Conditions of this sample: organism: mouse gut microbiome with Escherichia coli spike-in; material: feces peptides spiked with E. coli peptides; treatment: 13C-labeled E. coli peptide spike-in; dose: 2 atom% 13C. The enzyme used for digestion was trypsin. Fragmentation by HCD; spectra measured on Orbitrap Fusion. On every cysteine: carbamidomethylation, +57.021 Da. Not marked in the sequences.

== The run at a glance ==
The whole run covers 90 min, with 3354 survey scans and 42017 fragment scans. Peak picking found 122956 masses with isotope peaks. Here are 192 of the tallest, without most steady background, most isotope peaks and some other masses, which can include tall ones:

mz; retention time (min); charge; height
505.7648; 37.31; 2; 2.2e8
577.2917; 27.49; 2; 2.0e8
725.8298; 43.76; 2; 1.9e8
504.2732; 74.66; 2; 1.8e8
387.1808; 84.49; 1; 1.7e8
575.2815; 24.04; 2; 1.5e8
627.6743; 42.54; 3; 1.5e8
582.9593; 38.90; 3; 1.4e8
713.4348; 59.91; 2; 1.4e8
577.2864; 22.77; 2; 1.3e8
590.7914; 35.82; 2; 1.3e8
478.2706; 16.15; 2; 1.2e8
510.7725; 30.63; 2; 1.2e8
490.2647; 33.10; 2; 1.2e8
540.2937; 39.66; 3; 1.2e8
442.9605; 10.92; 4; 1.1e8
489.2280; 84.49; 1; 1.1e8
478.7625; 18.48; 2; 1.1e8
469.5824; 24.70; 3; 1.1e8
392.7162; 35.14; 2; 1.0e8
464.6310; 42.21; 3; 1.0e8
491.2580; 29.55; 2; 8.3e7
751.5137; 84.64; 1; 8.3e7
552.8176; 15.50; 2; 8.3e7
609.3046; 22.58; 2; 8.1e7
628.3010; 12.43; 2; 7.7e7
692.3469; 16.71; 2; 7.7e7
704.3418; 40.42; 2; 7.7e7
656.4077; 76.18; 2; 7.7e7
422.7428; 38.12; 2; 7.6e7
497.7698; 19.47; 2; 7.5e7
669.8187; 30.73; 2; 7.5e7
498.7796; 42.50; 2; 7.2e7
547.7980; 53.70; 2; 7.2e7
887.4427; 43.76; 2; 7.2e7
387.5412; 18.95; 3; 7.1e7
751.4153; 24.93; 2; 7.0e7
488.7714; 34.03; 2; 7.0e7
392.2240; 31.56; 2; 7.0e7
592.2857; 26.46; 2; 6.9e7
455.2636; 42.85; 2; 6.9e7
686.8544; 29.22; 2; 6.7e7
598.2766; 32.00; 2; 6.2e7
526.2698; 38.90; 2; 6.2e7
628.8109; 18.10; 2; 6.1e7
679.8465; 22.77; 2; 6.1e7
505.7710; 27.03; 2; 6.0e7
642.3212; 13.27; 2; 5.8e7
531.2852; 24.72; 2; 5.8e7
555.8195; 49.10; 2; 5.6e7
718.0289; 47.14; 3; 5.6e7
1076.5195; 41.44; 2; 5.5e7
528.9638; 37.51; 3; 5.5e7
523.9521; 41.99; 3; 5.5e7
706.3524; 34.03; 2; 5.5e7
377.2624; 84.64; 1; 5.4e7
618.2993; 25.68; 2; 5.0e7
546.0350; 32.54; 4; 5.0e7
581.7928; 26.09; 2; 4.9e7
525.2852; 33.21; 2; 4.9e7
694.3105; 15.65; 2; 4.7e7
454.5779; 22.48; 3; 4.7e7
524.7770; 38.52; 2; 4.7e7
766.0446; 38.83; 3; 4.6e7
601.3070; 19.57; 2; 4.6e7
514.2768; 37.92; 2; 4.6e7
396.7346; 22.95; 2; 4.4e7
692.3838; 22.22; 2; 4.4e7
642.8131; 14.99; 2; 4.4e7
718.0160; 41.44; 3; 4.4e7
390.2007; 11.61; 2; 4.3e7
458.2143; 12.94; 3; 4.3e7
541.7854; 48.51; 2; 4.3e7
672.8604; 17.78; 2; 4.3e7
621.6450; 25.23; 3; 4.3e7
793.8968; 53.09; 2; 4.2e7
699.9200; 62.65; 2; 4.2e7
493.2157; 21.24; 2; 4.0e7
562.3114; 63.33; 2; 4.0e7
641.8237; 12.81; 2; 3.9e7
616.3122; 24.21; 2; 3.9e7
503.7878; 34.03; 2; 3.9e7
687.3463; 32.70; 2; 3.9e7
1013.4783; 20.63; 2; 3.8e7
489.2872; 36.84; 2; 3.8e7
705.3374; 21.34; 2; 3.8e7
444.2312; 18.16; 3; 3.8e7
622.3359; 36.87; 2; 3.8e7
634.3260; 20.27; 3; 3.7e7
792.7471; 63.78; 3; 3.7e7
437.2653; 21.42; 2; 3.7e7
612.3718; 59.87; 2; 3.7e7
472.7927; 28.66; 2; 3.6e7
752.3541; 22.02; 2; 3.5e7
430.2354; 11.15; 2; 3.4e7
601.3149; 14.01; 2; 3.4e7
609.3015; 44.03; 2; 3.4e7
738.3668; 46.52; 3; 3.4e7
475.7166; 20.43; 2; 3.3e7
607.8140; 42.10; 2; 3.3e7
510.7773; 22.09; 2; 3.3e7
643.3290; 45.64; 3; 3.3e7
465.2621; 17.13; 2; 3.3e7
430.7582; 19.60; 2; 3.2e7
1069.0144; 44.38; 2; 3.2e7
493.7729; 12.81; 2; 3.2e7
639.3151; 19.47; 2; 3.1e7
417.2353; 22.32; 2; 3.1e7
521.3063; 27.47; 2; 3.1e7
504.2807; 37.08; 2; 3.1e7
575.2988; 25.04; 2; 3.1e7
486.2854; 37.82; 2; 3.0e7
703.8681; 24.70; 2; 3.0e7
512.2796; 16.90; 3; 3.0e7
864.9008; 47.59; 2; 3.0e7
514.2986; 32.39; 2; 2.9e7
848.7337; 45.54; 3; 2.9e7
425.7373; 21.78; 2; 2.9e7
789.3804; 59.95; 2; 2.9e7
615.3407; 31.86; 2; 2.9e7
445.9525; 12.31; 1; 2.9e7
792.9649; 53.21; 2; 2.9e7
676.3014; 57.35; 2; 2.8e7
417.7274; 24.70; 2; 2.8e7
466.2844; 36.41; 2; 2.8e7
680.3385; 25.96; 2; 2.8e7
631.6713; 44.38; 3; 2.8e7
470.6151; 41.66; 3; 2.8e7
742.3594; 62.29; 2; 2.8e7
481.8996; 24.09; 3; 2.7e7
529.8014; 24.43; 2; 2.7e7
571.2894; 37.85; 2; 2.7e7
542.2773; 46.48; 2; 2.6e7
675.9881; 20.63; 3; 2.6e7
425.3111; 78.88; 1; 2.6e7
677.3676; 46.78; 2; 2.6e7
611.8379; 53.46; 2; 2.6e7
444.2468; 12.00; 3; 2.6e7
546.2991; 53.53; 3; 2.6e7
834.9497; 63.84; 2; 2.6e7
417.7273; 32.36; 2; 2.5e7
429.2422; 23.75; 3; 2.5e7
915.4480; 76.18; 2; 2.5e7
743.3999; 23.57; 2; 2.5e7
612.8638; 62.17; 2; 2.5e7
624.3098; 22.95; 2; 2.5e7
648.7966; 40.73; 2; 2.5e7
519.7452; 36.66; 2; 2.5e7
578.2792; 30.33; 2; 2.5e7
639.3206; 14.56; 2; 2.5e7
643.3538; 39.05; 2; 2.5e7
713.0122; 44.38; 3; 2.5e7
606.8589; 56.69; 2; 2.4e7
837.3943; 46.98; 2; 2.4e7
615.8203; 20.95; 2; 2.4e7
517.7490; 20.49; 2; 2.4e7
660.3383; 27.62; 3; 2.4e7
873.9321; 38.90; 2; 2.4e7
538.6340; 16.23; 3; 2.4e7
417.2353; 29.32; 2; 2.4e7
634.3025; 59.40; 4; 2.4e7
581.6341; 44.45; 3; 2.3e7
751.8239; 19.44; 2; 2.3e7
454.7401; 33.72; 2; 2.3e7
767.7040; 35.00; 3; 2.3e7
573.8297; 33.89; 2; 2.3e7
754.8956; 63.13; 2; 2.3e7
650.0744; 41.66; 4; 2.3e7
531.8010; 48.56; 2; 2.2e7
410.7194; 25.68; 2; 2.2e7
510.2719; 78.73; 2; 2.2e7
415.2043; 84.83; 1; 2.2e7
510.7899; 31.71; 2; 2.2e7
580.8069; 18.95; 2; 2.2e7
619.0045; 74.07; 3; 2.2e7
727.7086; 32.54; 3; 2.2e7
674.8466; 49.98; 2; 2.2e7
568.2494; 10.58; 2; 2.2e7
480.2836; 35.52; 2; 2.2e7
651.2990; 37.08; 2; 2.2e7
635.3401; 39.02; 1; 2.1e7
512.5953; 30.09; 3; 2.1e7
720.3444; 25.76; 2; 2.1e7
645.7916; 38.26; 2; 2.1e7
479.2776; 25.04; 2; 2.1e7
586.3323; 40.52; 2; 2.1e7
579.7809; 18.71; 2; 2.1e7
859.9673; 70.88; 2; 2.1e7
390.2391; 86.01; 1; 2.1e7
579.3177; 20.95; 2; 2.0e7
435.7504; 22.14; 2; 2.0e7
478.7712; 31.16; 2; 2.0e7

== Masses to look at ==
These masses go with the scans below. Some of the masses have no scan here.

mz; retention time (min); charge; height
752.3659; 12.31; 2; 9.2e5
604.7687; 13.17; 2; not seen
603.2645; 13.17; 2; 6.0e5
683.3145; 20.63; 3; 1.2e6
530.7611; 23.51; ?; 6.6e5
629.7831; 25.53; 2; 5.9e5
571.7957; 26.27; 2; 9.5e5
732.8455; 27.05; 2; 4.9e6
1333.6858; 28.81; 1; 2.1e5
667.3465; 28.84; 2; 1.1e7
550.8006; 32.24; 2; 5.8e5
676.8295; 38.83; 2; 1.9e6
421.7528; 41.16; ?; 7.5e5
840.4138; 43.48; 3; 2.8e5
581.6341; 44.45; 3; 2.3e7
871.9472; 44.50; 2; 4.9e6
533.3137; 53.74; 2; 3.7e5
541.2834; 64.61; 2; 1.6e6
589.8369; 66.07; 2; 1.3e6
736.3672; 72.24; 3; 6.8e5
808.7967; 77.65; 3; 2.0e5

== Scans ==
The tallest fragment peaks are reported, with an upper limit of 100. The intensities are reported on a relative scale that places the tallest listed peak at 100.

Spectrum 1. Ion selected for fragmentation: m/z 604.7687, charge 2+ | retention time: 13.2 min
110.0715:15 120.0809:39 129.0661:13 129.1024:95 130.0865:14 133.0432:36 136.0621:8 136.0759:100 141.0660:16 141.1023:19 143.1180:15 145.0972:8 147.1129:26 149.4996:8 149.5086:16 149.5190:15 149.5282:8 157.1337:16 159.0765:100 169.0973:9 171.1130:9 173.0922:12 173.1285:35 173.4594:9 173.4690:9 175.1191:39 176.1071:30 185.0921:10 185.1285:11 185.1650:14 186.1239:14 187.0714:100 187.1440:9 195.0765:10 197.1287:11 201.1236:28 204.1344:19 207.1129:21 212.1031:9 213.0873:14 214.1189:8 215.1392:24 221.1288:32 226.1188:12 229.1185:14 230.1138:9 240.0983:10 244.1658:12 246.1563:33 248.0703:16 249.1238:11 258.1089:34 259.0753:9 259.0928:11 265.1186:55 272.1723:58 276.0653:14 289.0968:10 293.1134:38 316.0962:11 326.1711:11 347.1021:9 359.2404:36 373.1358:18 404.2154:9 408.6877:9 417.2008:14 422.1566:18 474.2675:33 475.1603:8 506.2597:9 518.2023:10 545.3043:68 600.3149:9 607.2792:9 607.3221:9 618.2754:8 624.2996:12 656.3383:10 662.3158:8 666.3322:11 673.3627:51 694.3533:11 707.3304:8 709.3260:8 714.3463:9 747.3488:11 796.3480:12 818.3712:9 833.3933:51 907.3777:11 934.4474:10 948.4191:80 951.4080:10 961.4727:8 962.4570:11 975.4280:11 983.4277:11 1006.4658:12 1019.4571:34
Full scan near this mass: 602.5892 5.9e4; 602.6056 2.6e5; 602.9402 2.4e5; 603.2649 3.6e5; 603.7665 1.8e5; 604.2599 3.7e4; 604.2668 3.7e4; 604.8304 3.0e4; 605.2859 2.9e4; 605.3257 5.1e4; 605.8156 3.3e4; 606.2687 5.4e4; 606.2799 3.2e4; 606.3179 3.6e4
Assignments: 133.0432 (C(cam) immonium), 159.0765 (a2), 175.1191 (y1), 187.0714 (b2), 230.1138 (a3), 240.0983 (b3-H2O), 246.1563 (y2), 258.1089 (b3), 347.1021 (internal ADC), 359.2404 (y3), 373.1358 (b4), 408.6877 (y7-NH3^2+), 417.2008 (y7^2+), 474.2675 (y4), 475.1603 (internal ADCQ), 545.3043 (y5), 656.3383 (y6-NH3), 673.3627 (y6), 833.3933 (y7), 948.4191 (y8), 1019.4571 (y9)
Proposed sequence: DAADCQADIAR at M+3
Confidence: very strong, 99%

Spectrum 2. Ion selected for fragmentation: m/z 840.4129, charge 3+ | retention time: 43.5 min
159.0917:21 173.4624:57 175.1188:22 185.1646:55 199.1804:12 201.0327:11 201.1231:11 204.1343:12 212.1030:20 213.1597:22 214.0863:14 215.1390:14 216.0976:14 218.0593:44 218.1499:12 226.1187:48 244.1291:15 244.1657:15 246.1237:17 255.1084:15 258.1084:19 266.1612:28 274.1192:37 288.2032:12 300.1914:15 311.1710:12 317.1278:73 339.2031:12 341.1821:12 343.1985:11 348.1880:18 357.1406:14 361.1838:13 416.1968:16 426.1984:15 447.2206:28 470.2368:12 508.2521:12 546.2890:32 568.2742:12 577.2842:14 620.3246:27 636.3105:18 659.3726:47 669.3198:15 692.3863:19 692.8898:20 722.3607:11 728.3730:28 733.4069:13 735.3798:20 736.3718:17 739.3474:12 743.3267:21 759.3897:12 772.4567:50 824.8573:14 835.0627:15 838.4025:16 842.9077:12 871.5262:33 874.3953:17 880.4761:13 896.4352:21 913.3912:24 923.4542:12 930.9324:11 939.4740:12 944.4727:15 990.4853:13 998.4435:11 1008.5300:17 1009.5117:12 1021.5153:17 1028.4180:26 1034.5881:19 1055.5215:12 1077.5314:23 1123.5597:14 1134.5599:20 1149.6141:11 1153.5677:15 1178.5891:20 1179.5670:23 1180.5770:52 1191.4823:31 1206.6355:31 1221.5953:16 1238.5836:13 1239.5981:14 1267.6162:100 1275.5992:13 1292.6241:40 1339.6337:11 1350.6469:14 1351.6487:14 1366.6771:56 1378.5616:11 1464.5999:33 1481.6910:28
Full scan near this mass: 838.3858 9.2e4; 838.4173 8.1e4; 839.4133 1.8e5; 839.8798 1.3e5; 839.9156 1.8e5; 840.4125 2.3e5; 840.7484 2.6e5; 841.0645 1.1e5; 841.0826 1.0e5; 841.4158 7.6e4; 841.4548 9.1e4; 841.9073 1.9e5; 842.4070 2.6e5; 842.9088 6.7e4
Assignments: 244.1291 (y2-H2O), 266.1612 (b2), 311.1710 (internal PNV), 426.1984 (internal PNVD), 447.2206 (y4), 470.2368 (b8^2+), 546.2890 (y5), 577.2842 (b10^2+), 659.3726 (y6), 728.3730 (b6), 743.3267 (b13^2+), 772.4567 (y7), 824.8573 (b14^2+), 871.5262 (y8), 874.3953 (b15^2+), 896.4352 (y16^2+), 930.9324 (b16^2+), 939.4740 (b8), 1021.5153 (b9-NH3), 1034.5881 (y9), 1149.6141 (y10), 1153.5677 (b10), 1206.6355 (y11), 1366.6771 (y12), 1481.6910 (y13)
Proposed sequence: HKPTYTPNVDCGDYVIIVNADK
Confidence: very strong, 99%

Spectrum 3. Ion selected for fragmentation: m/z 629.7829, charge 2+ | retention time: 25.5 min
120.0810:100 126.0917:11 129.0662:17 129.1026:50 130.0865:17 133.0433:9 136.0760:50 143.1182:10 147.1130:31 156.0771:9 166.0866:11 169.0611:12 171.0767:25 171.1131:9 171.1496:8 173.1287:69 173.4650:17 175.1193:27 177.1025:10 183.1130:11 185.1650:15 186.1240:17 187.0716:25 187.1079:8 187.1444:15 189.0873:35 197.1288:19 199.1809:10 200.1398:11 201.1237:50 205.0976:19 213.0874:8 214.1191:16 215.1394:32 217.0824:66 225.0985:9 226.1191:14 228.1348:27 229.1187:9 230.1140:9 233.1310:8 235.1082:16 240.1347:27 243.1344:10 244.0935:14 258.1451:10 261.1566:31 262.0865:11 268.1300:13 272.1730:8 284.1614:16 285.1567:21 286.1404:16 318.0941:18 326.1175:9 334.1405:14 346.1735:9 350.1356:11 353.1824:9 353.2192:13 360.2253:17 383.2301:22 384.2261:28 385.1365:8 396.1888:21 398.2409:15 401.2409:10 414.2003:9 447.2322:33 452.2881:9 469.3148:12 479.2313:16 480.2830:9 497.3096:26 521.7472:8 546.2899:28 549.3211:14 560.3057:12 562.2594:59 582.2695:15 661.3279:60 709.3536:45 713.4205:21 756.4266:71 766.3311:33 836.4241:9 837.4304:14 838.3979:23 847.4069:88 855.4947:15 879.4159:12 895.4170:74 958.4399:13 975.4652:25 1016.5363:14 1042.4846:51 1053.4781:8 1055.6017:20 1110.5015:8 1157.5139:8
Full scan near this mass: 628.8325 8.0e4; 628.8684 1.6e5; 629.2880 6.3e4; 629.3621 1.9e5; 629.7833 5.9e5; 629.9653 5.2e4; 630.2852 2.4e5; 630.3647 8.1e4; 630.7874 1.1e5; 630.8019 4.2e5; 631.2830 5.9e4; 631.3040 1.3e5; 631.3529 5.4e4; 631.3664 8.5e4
Assignments: 120.0810 (F immonium), 129.1026 (y1-H2O), 130.0865 (y1-NH3), 136.0760 (Y immonium), 147.1130 (y1), 189.0873 (a2), 217.0824 (b2), 261.1566 (y2), 268.1300 (internal GEV-H2O), 286.1404 (internal GEV), 334.1405 (internal FGE), 346.1735 (y6-H2O^2+), 350.1356 (internal GEY), 360.2253 (y3), 521.7472 (y9^2+), 546.2899 (y5), 709.3536 (y6), 838.3979 (y7), 895.4170 (y8), 1042.4846 (y9), 1157.5139 (y10)
Proposed sequence: TDFGEYGEVNK
Confidence: very strong, 99%

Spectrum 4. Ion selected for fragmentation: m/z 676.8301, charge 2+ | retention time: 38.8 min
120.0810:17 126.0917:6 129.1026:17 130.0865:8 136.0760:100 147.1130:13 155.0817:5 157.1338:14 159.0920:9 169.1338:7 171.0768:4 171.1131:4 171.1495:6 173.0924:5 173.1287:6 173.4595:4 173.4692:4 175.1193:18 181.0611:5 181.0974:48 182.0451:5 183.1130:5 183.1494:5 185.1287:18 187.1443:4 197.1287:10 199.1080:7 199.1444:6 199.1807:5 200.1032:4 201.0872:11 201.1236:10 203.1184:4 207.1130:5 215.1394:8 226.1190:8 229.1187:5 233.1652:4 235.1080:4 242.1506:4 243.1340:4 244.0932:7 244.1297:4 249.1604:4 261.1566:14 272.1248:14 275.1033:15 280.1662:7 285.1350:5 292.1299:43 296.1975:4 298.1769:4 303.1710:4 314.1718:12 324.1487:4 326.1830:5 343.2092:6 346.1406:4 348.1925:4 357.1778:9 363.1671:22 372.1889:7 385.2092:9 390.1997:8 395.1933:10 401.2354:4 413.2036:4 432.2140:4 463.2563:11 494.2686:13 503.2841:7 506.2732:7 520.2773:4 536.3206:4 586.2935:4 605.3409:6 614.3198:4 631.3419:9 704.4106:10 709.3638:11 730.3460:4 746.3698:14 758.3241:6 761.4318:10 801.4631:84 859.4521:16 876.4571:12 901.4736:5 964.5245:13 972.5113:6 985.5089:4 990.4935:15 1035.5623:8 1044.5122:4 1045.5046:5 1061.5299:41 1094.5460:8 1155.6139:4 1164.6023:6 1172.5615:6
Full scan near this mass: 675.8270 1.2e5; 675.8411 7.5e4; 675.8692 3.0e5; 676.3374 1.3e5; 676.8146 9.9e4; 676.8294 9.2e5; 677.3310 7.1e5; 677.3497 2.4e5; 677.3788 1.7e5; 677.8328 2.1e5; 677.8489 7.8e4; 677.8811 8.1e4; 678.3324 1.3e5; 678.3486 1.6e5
Assignments: 129.1026 (y1-H2O), 130.0865 (y1-NH3), 136.0760 (Y immonium), 147.1130 (y1), 244.1297 (y2-NH3), 261.1566 (y2), 275.1033 (b2-NH3), 292.1299 (b2), 346.1406 (b3-NH3), 357.1778 (internal LDQ), 363.1671 (b3), 372.1889 (y3-H2O), 390.1997 (y3), 503.2841 (y4), 586.2935 (y10-H2O^2+), 614.3198 (y5-NH3), 631.3419 (y5), 746.3698 (y6), 859.4521 (y7), 990.4935 (y8), 1044.5122 (y9-NH3), 1061.5299 (y9), 1172.5615 (y10-NH3)
Proposed sequence: YQAMLDQLENK
Confidence: very strong, 99%

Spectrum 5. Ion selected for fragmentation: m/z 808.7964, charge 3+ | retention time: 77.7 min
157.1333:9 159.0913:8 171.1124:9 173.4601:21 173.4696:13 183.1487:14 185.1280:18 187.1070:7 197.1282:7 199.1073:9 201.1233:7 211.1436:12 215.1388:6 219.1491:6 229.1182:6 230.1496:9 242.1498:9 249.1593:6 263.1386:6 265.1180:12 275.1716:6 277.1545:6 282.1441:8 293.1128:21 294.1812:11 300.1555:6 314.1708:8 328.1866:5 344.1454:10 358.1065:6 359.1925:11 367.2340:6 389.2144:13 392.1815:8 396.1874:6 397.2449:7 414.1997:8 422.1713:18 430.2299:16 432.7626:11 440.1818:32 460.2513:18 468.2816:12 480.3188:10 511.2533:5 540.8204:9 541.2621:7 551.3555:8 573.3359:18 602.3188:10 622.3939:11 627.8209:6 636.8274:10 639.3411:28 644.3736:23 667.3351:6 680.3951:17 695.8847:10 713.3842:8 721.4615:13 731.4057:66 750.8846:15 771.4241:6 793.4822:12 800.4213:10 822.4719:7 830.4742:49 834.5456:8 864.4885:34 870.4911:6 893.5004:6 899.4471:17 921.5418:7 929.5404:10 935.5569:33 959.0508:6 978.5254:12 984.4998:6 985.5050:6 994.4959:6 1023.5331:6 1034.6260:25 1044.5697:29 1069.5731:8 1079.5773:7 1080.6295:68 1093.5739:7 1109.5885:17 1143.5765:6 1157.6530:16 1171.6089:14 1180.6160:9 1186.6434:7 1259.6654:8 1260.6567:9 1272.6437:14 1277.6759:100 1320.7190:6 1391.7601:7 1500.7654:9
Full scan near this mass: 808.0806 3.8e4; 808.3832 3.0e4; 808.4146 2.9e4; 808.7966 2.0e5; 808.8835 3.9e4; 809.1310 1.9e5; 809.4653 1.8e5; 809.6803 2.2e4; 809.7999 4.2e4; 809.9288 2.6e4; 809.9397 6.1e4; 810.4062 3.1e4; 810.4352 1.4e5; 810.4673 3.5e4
Assignments: 157.1333 (a2), 185.1280 (b2), 242.1498 (internal VAA), 277.1545 (y2-NH3), 282.1441 (internal PTT-H2O), 294.1812 (y2), 300.1555 (internal PTT), 328.1866 (b3), 367.2340 (internal PIGV), 414.1997 (internal PTTN), 511.2533 (internal PTTNP), 639.3411 (y12^2+), 695.8847 (y13^2+), 793.4822 (b8), 864.4885 (y8), 935.5569 (b10), 978.5254 (y9), 1034.6260 (b11), 1079.5773 (y10), 1180.6160 (y11), 1259.6654 (y12-H2O), 1260.6567 (y12-NH3), 1277.6759 (y12)
Proposed sequence: IAE[Methyl]PIGVVAAVIPTTNPTSTAIFK
Confidence: very weak, 25%
Other possibilities: none of these (moderate, 75%)

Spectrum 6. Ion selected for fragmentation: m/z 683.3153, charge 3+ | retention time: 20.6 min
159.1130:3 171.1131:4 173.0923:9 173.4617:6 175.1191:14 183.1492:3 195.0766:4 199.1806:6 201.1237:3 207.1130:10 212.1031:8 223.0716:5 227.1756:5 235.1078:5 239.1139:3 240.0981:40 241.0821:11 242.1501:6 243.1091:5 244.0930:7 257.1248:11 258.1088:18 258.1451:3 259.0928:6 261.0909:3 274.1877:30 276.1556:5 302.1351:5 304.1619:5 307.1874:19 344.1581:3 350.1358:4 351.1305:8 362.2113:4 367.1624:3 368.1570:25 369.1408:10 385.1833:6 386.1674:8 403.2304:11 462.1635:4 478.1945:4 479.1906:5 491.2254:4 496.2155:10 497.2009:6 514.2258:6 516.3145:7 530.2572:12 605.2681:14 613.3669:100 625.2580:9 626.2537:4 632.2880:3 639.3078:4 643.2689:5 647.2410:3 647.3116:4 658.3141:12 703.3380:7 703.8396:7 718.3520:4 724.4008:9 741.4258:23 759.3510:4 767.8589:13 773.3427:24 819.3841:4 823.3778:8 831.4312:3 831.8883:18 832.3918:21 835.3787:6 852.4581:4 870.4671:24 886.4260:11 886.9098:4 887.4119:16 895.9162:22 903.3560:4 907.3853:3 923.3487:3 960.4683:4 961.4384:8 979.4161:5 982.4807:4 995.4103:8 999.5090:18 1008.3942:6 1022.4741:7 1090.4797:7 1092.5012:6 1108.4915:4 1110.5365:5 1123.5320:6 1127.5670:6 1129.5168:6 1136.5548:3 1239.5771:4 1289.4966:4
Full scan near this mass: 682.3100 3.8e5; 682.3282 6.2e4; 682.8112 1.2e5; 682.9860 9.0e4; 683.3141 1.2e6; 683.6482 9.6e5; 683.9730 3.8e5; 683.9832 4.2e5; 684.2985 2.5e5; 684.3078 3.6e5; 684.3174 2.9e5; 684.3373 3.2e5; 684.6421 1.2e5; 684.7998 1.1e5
Assignments: nothing assigned
Proposed sequence: none found

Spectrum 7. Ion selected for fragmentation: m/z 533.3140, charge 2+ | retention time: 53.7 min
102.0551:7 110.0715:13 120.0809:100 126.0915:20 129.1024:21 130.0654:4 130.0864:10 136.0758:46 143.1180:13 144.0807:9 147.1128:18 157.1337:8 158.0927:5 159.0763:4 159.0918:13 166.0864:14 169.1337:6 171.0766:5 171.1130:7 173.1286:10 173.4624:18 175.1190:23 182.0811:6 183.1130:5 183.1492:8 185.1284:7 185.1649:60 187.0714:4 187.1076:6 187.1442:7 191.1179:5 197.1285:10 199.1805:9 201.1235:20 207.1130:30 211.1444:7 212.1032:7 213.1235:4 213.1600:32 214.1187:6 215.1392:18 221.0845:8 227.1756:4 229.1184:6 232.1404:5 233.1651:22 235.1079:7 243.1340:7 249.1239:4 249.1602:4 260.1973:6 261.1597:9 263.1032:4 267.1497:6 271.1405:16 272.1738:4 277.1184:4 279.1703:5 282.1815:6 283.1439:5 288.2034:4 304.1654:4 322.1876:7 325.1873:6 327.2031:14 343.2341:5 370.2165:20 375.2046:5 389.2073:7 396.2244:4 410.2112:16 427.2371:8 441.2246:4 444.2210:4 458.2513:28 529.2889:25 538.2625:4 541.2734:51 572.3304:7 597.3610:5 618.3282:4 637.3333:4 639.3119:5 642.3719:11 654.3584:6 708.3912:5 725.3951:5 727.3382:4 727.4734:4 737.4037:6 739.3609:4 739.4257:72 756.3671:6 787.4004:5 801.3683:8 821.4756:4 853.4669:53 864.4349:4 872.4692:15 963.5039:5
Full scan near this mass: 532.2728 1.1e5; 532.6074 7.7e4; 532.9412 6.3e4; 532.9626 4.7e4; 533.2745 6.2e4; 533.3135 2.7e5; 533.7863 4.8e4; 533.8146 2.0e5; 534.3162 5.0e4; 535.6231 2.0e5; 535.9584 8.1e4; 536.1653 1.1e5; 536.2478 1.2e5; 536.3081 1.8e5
Assignments: 158.0927 (y1-NH3), 159.0918 (W immonium), 175.1190 (y1), 185.1649 (a2), 213.1600 (b2), 282.1815 (internal PLA), 325.1873 (internal NPL), 327.2031 (b3), 370.2165 (y6^2+), 396.2244 (internal NPLA), 427.2371 (y7^2+), 441.2246 (y3-NH3), 458.2513 (y3), 529.2889 (y4), 642.3719 (y5), 739.4257 (y6), 853.4669 (y7)
Proposed sequence: LVNPLAPWR
Confidence: strong, 95%

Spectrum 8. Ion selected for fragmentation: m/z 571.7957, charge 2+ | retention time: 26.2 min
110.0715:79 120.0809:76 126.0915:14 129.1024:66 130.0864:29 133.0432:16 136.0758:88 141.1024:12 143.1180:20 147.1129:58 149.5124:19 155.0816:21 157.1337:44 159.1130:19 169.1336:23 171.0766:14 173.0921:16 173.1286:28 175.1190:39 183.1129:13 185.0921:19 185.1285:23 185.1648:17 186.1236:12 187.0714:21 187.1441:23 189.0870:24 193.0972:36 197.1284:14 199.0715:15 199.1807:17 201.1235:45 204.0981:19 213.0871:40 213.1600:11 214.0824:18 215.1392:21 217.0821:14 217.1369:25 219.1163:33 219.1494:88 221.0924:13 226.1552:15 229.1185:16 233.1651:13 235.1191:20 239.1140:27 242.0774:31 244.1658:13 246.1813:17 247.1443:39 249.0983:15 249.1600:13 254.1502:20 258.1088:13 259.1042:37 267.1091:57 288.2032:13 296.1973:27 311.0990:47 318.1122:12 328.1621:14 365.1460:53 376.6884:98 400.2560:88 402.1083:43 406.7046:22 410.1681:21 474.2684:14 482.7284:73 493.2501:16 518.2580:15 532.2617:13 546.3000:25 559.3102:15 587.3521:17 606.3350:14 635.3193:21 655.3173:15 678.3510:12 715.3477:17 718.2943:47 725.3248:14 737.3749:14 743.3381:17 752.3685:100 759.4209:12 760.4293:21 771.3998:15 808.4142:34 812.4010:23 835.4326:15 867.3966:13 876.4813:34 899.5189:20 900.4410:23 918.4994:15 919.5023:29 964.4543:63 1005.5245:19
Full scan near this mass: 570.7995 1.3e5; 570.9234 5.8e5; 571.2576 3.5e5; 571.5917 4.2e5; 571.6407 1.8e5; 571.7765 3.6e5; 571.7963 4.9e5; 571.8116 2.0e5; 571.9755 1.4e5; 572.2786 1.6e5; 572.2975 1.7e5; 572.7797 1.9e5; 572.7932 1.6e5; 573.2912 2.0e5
Assignments: 110.0715 (H immonium), 120.0809 (F immonium), 129.1024 (y1-H2O), 130.0864 (y1-NH3), 147.1129 (y1), 239.1140 (a2), 246.1813 (y2), 249.0983 (b2-H2O), 267.1091 (b2), 400.2560 (y4), 725.3248 (b6-H2O), 743.3381 (b6), 876.4813 (y8), 1005.5245 (y9)
Proposed sequence: HEFDTIPGVK
Confidence: very strong, 99%

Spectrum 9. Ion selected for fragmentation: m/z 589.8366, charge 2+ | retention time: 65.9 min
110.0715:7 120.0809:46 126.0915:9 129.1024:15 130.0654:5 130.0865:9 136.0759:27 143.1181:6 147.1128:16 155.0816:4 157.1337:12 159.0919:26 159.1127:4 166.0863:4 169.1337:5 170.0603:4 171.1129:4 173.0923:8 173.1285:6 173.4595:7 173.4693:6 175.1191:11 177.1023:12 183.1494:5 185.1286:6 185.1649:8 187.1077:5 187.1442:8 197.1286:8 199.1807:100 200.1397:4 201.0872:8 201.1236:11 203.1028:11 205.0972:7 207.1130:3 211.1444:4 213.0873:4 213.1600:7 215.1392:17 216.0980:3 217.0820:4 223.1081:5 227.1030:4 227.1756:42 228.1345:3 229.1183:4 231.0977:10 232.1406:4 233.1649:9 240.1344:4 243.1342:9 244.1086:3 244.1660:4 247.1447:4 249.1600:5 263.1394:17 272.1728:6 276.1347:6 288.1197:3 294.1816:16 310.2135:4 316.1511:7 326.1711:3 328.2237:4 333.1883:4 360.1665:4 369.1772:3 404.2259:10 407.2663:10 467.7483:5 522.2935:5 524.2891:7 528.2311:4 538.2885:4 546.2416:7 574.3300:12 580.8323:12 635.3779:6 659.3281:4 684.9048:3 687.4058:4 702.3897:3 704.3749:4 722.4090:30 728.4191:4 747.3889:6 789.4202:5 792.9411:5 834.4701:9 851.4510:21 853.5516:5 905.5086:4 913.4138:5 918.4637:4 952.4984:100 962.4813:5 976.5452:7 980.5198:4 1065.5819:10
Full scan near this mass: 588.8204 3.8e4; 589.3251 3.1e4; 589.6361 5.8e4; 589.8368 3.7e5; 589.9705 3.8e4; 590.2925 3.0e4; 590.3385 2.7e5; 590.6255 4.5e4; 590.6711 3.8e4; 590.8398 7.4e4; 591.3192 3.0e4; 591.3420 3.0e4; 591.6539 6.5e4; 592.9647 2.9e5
Assignments: 120.0809 (F immonium), 129.1024 (y1-H2O), 130.0865 (y1-NH3), 147.1128 (y1), 173.1285 (internal SL-CO), 187.1442 (internal IT-CO), 197.1286 (internal IT-H2O), 199.1807 (a2), 201.1236 (internal SL), 203.1028 (internal TE-CO), 213.0873 (internal TE-H2O), 215.1392 (internal IT), 217.0820 (internal ES), 227.1756 (b2), 229.1183 (internal LD), 231.0977 (internal TE), 294.1816 (y2), 310.2135 (b3-H2O), 316.1511 (internal SLD), 328.2237 (b3), 407.2663 (y3), 467.7483 (y8-H2O^2+), 522.2935 (y4), 524.2891 (y9-H2O^2+), 580.8323 (p-H2O^2+), 635.3779 (y5), 722.4090 (y6), 851.4510 (y7), 952.4984 (y8), 1065.5819 (y9)
Proposed sequence: LITESLDIFK
Confidence: very strong, 99%

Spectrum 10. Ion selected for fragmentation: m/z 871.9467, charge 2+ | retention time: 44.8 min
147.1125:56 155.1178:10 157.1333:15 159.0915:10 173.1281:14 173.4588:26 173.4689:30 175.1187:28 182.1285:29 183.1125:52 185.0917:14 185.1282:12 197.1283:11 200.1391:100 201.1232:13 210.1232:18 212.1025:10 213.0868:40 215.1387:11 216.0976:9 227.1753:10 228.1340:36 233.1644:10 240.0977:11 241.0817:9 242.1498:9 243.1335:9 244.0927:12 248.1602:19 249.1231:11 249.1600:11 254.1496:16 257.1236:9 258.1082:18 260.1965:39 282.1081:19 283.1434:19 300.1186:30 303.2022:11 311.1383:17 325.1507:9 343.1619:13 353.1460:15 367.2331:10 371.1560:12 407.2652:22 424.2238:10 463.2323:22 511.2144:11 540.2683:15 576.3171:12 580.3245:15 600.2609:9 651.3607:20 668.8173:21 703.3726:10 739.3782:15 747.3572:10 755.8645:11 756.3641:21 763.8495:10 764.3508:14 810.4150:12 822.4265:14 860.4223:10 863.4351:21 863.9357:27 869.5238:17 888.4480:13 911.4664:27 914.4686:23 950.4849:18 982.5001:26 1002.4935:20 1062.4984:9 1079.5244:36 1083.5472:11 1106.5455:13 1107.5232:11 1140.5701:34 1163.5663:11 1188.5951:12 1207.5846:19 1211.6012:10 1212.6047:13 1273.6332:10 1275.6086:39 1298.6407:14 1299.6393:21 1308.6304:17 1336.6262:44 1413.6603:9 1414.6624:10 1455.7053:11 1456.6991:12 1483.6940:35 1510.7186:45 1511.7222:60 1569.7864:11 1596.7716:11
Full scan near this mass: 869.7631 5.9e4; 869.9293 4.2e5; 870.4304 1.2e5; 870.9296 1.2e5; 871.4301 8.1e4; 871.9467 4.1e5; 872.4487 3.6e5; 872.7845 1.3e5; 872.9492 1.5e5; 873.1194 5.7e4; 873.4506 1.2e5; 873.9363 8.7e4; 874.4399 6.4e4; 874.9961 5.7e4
Assignments: 147.1125 (y1), 242.1498 (internal LAG), 260.1965 (y2), 407.2652 (y3), 424.2238 (internal FYL), 540.2683 (b9^2+), 580.3245 (b4), 651.3607 (b5), 668.8173 (b11^2+), 822.4265 (b7), 863.4351 (p-NH3^2+), 863.9357 (p-NH3^2+ isotope), 950.4849 (b8), 1062.4984 (b9-NH3), 1079.5244 (b9), 1163.5663 (y10), 1207.5846 (b10), 1308.6304 (a11), 1336.6262 (b11), 1455.7053 (a12), 1456.6991 (a12 isotope), 1483.6940 (b12), 1596.7716 (b13)
Proposed sequence: RFYLAGNQEQEFLK
Confidence: very strong, 99%

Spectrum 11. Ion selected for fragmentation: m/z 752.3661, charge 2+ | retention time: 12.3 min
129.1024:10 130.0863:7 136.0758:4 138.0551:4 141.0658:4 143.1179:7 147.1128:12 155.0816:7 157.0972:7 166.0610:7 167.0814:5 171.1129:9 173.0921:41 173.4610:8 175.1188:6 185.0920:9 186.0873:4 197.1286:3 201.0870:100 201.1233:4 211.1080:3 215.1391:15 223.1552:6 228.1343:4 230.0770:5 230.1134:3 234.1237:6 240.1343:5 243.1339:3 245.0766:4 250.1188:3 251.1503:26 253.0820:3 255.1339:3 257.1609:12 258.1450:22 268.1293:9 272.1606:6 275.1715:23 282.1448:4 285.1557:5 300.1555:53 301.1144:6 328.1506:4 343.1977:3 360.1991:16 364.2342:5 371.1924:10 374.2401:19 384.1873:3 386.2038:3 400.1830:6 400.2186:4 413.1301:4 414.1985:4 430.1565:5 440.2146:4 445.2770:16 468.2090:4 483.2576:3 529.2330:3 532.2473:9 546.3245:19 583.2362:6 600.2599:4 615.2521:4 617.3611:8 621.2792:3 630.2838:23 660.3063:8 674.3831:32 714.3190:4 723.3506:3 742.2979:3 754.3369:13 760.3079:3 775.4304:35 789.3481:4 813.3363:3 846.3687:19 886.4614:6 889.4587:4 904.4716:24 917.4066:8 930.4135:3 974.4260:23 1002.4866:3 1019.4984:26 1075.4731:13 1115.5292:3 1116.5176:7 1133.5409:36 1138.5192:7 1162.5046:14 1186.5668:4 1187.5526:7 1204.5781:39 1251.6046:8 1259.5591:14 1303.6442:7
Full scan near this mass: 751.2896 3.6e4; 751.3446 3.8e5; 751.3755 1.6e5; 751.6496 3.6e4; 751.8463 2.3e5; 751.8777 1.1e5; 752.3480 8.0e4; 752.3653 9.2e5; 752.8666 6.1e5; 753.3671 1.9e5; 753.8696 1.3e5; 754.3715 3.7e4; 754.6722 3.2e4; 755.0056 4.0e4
Assignments: 129.1024 (y1-H2O), 130.0863 (y1-NH3), 143.1179 (internal VA-CO), 147.1128 (y1), 171.1129 (internal VA), 173.0921 (a2), 186.0873 (internal AN), 201.0870 (b2), 228.1343 (internal VQ), 230.0770 (internal ND), 230.1134 (internal TGA), 245.0766 (internal DE), 257.1609 (y2-H2O), 258.1450 (y2-NH3), 272.1606 (a3), 275.1715 (y2), 282.1448 (b3-H2O), 285.1557 (internal VAN), 300.1555 (b3), 301.1144 (internal AND), 343.1977 (a4), 371.1924 (b4), 374.2401 (y3), 400.1830 (internal VAND), 400.2186 (internal TAVQ), 414.1985 (internal EVAN), 430.1565 (internal ANDE), 445.2770 (y4), 468.2090 (b5-NH3), 546.3245 (y5), 583.2362 (b6-NH3), 600.2599 (b6), 617.3611 (y6), 674.3831 (y7), 775.4304 (y8), 886.4614 (y9-H2O), 904.4716 (y9), 1019.4984 (y10), 1115.5292 (y11-H2O), 1116.5176 (y11-NH3), 1133.5409 (y11), 1186.5668 (y12-H2O), 1187.5526 (y12-NH3), 1204.5781 (y12), 1303.6442 (y13)
Proposed sequence: AEVANDETGATAVQK
Confidence: very strong, 99%
Likely co-fragmented peptide: ELPSTGAGEQGDGQR/2 at m/z 751.35, with 175.1188 (y1), 243.1339 (b2), 360.1991 (y3), 532.2473 (y5), 660.3063 (y6), 789.3481 (y7), 846.3687 (y8), 917.4066 (y9), 974.4260 (y10), 1075.4731 (y11), 1162.5046 (y12), 1259.5591 (y13)

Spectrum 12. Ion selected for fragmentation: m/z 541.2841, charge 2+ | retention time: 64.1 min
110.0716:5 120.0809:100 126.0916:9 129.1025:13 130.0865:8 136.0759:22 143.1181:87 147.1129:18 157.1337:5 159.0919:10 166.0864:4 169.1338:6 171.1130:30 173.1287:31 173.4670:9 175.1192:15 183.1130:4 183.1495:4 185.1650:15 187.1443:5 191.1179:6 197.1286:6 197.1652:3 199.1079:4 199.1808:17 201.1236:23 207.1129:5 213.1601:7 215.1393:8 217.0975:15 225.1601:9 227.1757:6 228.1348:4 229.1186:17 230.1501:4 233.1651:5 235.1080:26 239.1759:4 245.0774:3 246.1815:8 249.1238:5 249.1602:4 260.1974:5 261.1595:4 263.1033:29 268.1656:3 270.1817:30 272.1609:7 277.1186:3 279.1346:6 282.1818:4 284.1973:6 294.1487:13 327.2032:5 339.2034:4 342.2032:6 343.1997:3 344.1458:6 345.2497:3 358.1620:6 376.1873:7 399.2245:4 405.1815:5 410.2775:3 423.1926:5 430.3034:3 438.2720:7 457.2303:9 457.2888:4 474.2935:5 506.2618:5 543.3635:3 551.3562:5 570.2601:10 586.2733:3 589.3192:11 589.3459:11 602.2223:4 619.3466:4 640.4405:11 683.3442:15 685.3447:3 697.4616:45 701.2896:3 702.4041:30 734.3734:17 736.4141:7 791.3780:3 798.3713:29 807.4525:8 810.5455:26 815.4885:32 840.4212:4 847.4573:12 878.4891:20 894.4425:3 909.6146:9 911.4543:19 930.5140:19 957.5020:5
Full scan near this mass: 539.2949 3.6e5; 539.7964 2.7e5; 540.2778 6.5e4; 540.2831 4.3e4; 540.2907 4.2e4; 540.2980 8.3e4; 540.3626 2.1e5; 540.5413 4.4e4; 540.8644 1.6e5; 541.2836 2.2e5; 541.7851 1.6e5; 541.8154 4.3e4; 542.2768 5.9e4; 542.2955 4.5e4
Assignments: 120.0809 (F immonium), 129.1025 (y1-H2O), 130.0865 (y1-NH3), 143.1181 (a2), 147.1129 (y1), 171.1130 (b2), 230.1501 (y2-CH4SO), 277.1186 (y2-NH3), 284.1973 (b3), 294.1487 (y2), 342.2032 (internal IID), 376.1873 (internal DLF), 399.2245 (b4), 405.1815 (y3-H2O), 423.1926 (y3), 506.2618 (y4-CH4SO), 570.2601 (y4), 619.3466 (y5-CH4SO), 683.3442 (y5), 734.3734 (y6-CH4SO), 798.3713 (y6), 847.4573 (y7-CH4SO), 911.4543 (y7)
Proposed sequence: GIIDLFEM[Oxidation]K
Confidence: very strong, 99%

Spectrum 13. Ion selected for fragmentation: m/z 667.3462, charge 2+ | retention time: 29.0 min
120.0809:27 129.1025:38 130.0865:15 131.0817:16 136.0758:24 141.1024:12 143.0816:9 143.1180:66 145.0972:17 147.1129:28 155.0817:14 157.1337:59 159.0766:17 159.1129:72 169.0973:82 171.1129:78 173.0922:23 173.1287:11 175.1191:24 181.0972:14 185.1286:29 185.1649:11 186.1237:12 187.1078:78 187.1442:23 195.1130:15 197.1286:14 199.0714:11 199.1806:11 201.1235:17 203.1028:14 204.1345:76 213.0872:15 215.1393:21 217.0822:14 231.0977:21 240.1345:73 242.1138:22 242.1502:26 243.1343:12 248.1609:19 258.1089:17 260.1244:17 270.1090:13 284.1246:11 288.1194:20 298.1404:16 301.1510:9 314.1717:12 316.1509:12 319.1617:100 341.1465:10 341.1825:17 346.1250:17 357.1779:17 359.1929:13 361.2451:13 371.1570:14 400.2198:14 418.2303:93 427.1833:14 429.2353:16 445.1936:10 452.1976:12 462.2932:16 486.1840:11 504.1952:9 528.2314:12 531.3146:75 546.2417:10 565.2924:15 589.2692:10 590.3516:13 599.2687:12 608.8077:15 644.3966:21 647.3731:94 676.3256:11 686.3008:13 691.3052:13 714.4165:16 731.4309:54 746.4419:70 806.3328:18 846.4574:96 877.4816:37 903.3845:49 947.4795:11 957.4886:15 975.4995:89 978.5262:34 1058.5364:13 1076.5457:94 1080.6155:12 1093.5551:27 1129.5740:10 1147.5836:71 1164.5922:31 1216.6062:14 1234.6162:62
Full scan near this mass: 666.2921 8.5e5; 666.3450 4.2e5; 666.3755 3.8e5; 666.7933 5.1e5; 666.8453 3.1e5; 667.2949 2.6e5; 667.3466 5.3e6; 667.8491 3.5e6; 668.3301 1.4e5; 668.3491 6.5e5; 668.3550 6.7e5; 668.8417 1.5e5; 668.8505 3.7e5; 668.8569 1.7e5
Assignments: 129.1025 (y1-H2O), 130.0865 (y1-NH3), 131.0817 (internal SA-CO), 145.0972 (internal AT-CO), 147.1129 (y1), 155.0817 (internal AT-H2O), 159.0766 (internal SA), 159.1129 (a2), 169.0973 (b2-H2O), 173.0922 (internal AT), 173.1287 (internal SI-CO), 186.1237 (y2-H2O), 187.1078 (b2), 201.1235 (internal SI), 203.1028 (internal TE-CO), 204.1345 (y2), 213.0872 (internal TE-H2O), 231.0977 (internal TE), 240.1345 (b3-H2O), 242.1138 (internal SAT-H2O), 260.1244 (internal SAT), 298.1404 (internal DSI-H2O), 301.1510 (y3-H2O), 316.1509 (internal DSI), 319.1617 (y3), 341.1825 (b4-H2O), 346.1250 (internal TED), 359.1929 (b4), 400.2198 (y4-H2O), 418.2303 (y4), 429.2353 (internal DSII), 445.1936 (internal EDSI), 531.3146 (y5), 565.2924 (y11-H2O^2+), 608.8077 (y12-H2O^2+), 644.3966 (y6), 731.4309 (y7), 846.4574 (y8), 957.4886 (y9-H2O), 975.4995 (y9), 1058.5364 (y10-H2O), 1076.5457 (y10), 1129.5740 (y11-H2O), 1147.5836 (y11), 1216.6062 (y12-H2O), 1234.6162 (y12)
Proposed sequence: VSATEDSIIVDGK
Confidence: very strong, 99%

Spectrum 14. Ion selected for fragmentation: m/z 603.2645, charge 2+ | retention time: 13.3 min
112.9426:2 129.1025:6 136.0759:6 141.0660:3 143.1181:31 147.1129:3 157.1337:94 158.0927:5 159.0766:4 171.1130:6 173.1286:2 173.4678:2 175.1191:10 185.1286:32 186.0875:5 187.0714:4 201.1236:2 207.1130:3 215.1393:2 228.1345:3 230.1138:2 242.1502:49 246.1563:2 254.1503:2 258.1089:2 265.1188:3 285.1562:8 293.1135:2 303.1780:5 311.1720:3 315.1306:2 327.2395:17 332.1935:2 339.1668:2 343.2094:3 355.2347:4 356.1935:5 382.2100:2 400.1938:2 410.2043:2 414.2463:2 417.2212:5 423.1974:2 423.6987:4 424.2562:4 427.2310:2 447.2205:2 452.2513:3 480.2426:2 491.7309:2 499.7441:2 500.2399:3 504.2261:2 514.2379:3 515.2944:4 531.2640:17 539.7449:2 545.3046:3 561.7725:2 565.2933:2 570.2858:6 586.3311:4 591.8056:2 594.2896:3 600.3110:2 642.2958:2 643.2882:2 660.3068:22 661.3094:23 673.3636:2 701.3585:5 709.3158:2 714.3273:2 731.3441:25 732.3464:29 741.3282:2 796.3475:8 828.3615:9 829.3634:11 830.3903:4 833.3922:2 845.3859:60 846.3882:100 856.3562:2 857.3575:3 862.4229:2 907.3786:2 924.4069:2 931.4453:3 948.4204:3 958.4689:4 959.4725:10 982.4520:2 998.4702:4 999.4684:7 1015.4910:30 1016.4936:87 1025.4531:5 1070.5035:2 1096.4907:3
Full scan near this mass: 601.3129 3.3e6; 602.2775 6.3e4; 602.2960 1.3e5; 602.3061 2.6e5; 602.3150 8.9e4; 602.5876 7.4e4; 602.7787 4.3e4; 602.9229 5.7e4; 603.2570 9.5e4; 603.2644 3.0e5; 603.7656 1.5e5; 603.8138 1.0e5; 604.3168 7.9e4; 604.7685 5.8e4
Assignments: 158.0927 (y1-NH3), 159.0766 (a2), 175.1191 (y1), 187.0714 (b2), 230.1138 (a3), 246.1563 (y2), 258.1089 (b3), 545.3046 (y5), 673.3636 (y6), 833.3922 (y7), 948.4204 (y8)
Proposed sequence: DAADCQADIAR
Confidence: strong, 90%

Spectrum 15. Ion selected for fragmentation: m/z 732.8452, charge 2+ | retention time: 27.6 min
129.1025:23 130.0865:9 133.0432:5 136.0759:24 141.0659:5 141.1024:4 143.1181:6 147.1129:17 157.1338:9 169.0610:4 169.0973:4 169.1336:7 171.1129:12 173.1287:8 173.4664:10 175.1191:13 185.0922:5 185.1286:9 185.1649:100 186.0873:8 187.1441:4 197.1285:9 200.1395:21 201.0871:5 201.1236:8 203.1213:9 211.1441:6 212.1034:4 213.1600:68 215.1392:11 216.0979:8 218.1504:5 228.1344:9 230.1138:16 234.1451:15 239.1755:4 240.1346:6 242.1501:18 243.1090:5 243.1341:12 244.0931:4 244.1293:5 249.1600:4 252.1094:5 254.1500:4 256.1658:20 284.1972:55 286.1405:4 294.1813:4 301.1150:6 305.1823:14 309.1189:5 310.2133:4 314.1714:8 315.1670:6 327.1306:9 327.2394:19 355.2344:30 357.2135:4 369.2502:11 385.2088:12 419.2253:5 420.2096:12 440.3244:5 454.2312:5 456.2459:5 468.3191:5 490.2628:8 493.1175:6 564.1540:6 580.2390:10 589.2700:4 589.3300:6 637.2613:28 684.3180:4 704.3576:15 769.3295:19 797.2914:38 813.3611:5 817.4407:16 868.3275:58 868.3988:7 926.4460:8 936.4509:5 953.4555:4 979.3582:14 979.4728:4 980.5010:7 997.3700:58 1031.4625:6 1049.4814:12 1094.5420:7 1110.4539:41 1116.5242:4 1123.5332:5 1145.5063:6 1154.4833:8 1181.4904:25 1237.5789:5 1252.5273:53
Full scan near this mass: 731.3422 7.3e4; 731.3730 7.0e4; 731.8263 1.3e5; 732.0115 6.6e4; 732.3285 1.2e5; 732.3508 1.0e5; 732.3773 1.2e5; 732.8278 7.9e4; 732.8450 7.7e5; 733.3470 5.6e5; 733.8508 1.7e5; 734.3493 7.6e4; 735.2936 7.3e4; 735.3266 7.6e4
Assignments: nothing assigned
Proposed sequence: not identified

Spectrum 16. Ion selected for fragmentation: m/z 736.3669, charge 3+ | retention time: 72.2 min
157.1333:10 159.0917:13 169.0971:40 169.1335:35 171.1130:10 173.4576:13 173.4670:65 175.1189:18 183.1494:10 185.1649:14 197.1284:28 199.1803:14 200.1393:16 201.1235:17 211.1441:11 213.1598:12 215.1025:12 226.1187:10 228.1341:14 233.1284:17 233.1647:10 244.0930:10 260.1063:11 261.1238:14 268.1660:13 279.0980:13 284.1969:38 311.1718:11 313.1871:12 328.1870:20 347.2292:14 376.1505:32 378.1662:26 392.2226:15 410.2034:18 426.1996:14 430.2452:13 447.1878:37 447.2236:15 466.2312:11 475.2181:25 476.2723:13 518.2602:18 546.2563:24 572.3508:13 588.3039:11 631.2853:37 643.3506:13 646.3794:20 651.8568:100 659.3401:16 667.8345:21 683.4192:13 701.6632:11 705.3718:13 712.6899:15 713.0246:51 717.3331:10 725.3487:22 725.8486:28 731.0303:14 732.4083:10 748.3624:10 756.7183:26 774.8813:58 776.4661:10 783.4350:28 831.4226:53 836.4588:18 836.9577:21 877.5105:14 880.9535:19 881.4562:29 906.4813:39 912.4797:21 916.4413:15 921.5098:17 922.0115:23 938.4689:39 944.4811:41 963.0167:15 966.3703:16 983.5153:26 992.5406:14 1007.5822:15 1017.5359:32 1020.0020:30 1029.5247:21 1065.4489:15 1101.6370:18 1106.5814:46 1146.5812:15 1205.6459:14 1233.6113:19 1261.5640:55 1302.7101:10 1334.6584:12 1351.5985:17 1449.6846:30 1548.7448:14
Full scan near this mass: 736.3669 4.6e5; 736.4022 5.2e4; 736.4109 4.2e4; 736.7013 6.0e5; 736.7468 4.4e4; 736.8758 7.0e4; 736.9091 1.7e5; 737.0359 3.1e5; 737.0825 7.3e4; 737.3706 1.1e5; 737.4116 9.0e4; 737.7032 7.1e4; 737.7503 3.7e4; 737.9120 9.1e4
Assignments: 169.0971 (b2), 328.1870 (internal DVI), 347.2292 (y3), 376.1505 (internal PYD), 378.1662 (internal YDV), 392.2226 (y7^2+), 447.1878 (b4), 475.2181 (internal PYDV), 476.2723 (y4), 518.2602 (a5), 546.2563 (b5), 588.3039 (internal PYDVI), 646.3794 (y6), 659.3401 (b6), 667.8345 (y12^2+), 712.6899 (y19^3+), 725.3487 (y13^2+), 725.8486 (y13^2+ isotope), 774.8813 (y14^2+), 783.4350 (y7), 831.4226 (y15^2+), 880.9535 (y16^2+), 881.4562 (y16^2+ isotope), 912.4797 (y8), 938.4689 (y17^2+), 983.5153 (y9), 1020.0020 (y18^2+), 1146.5812 (y10), 1233.6113 (y11), 1334.6584 (y12), 1449.6846 (y13), 1548.7448 (y14)
Proposed sequence: APYDVIVDTSYAEHAVESIK
Confidence: very strong, 99%

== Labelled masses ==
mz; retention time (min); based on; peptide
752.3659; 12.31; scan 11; AEVANDETGATAVQK
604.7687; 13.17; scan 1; DAADCQADIAR at M+3
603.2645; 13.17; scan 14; DAADCQADIAR
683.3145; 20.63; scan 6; unlabelled
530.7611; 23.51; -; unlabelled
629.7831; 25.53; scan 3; TDFGEYGEVNK
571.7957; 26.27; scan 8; HEFDTIPGVK
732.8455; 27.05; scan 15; unlabelled
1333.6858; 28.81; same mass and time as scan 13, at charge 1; VSATEDSIIVDGK
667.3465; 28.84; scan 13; VSATEDSIIVDGK
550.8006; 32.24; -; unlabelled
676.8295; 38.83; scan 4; YQAMLDQLENK
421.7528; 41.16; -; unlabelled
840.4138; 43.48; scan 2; HKPTYTPNVDCGDYVIIVNADK
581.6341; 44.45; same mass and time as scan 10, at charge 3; RFYLAGNQEQEFLK
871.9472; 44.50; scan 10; RFYLAGNQEQEFLK
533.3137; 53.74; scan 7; LVNPLAPWR
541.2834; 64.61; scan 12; GIIDLFEM[Oxidation]K
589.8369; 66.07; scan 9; LITESLDIFK
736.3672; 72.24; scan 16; APYDVIVDTSYAEHAVESIK
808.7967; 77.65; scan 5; IAE[Methyl]PIGVVAAVIPTTNPTSTAIFK (only a guess)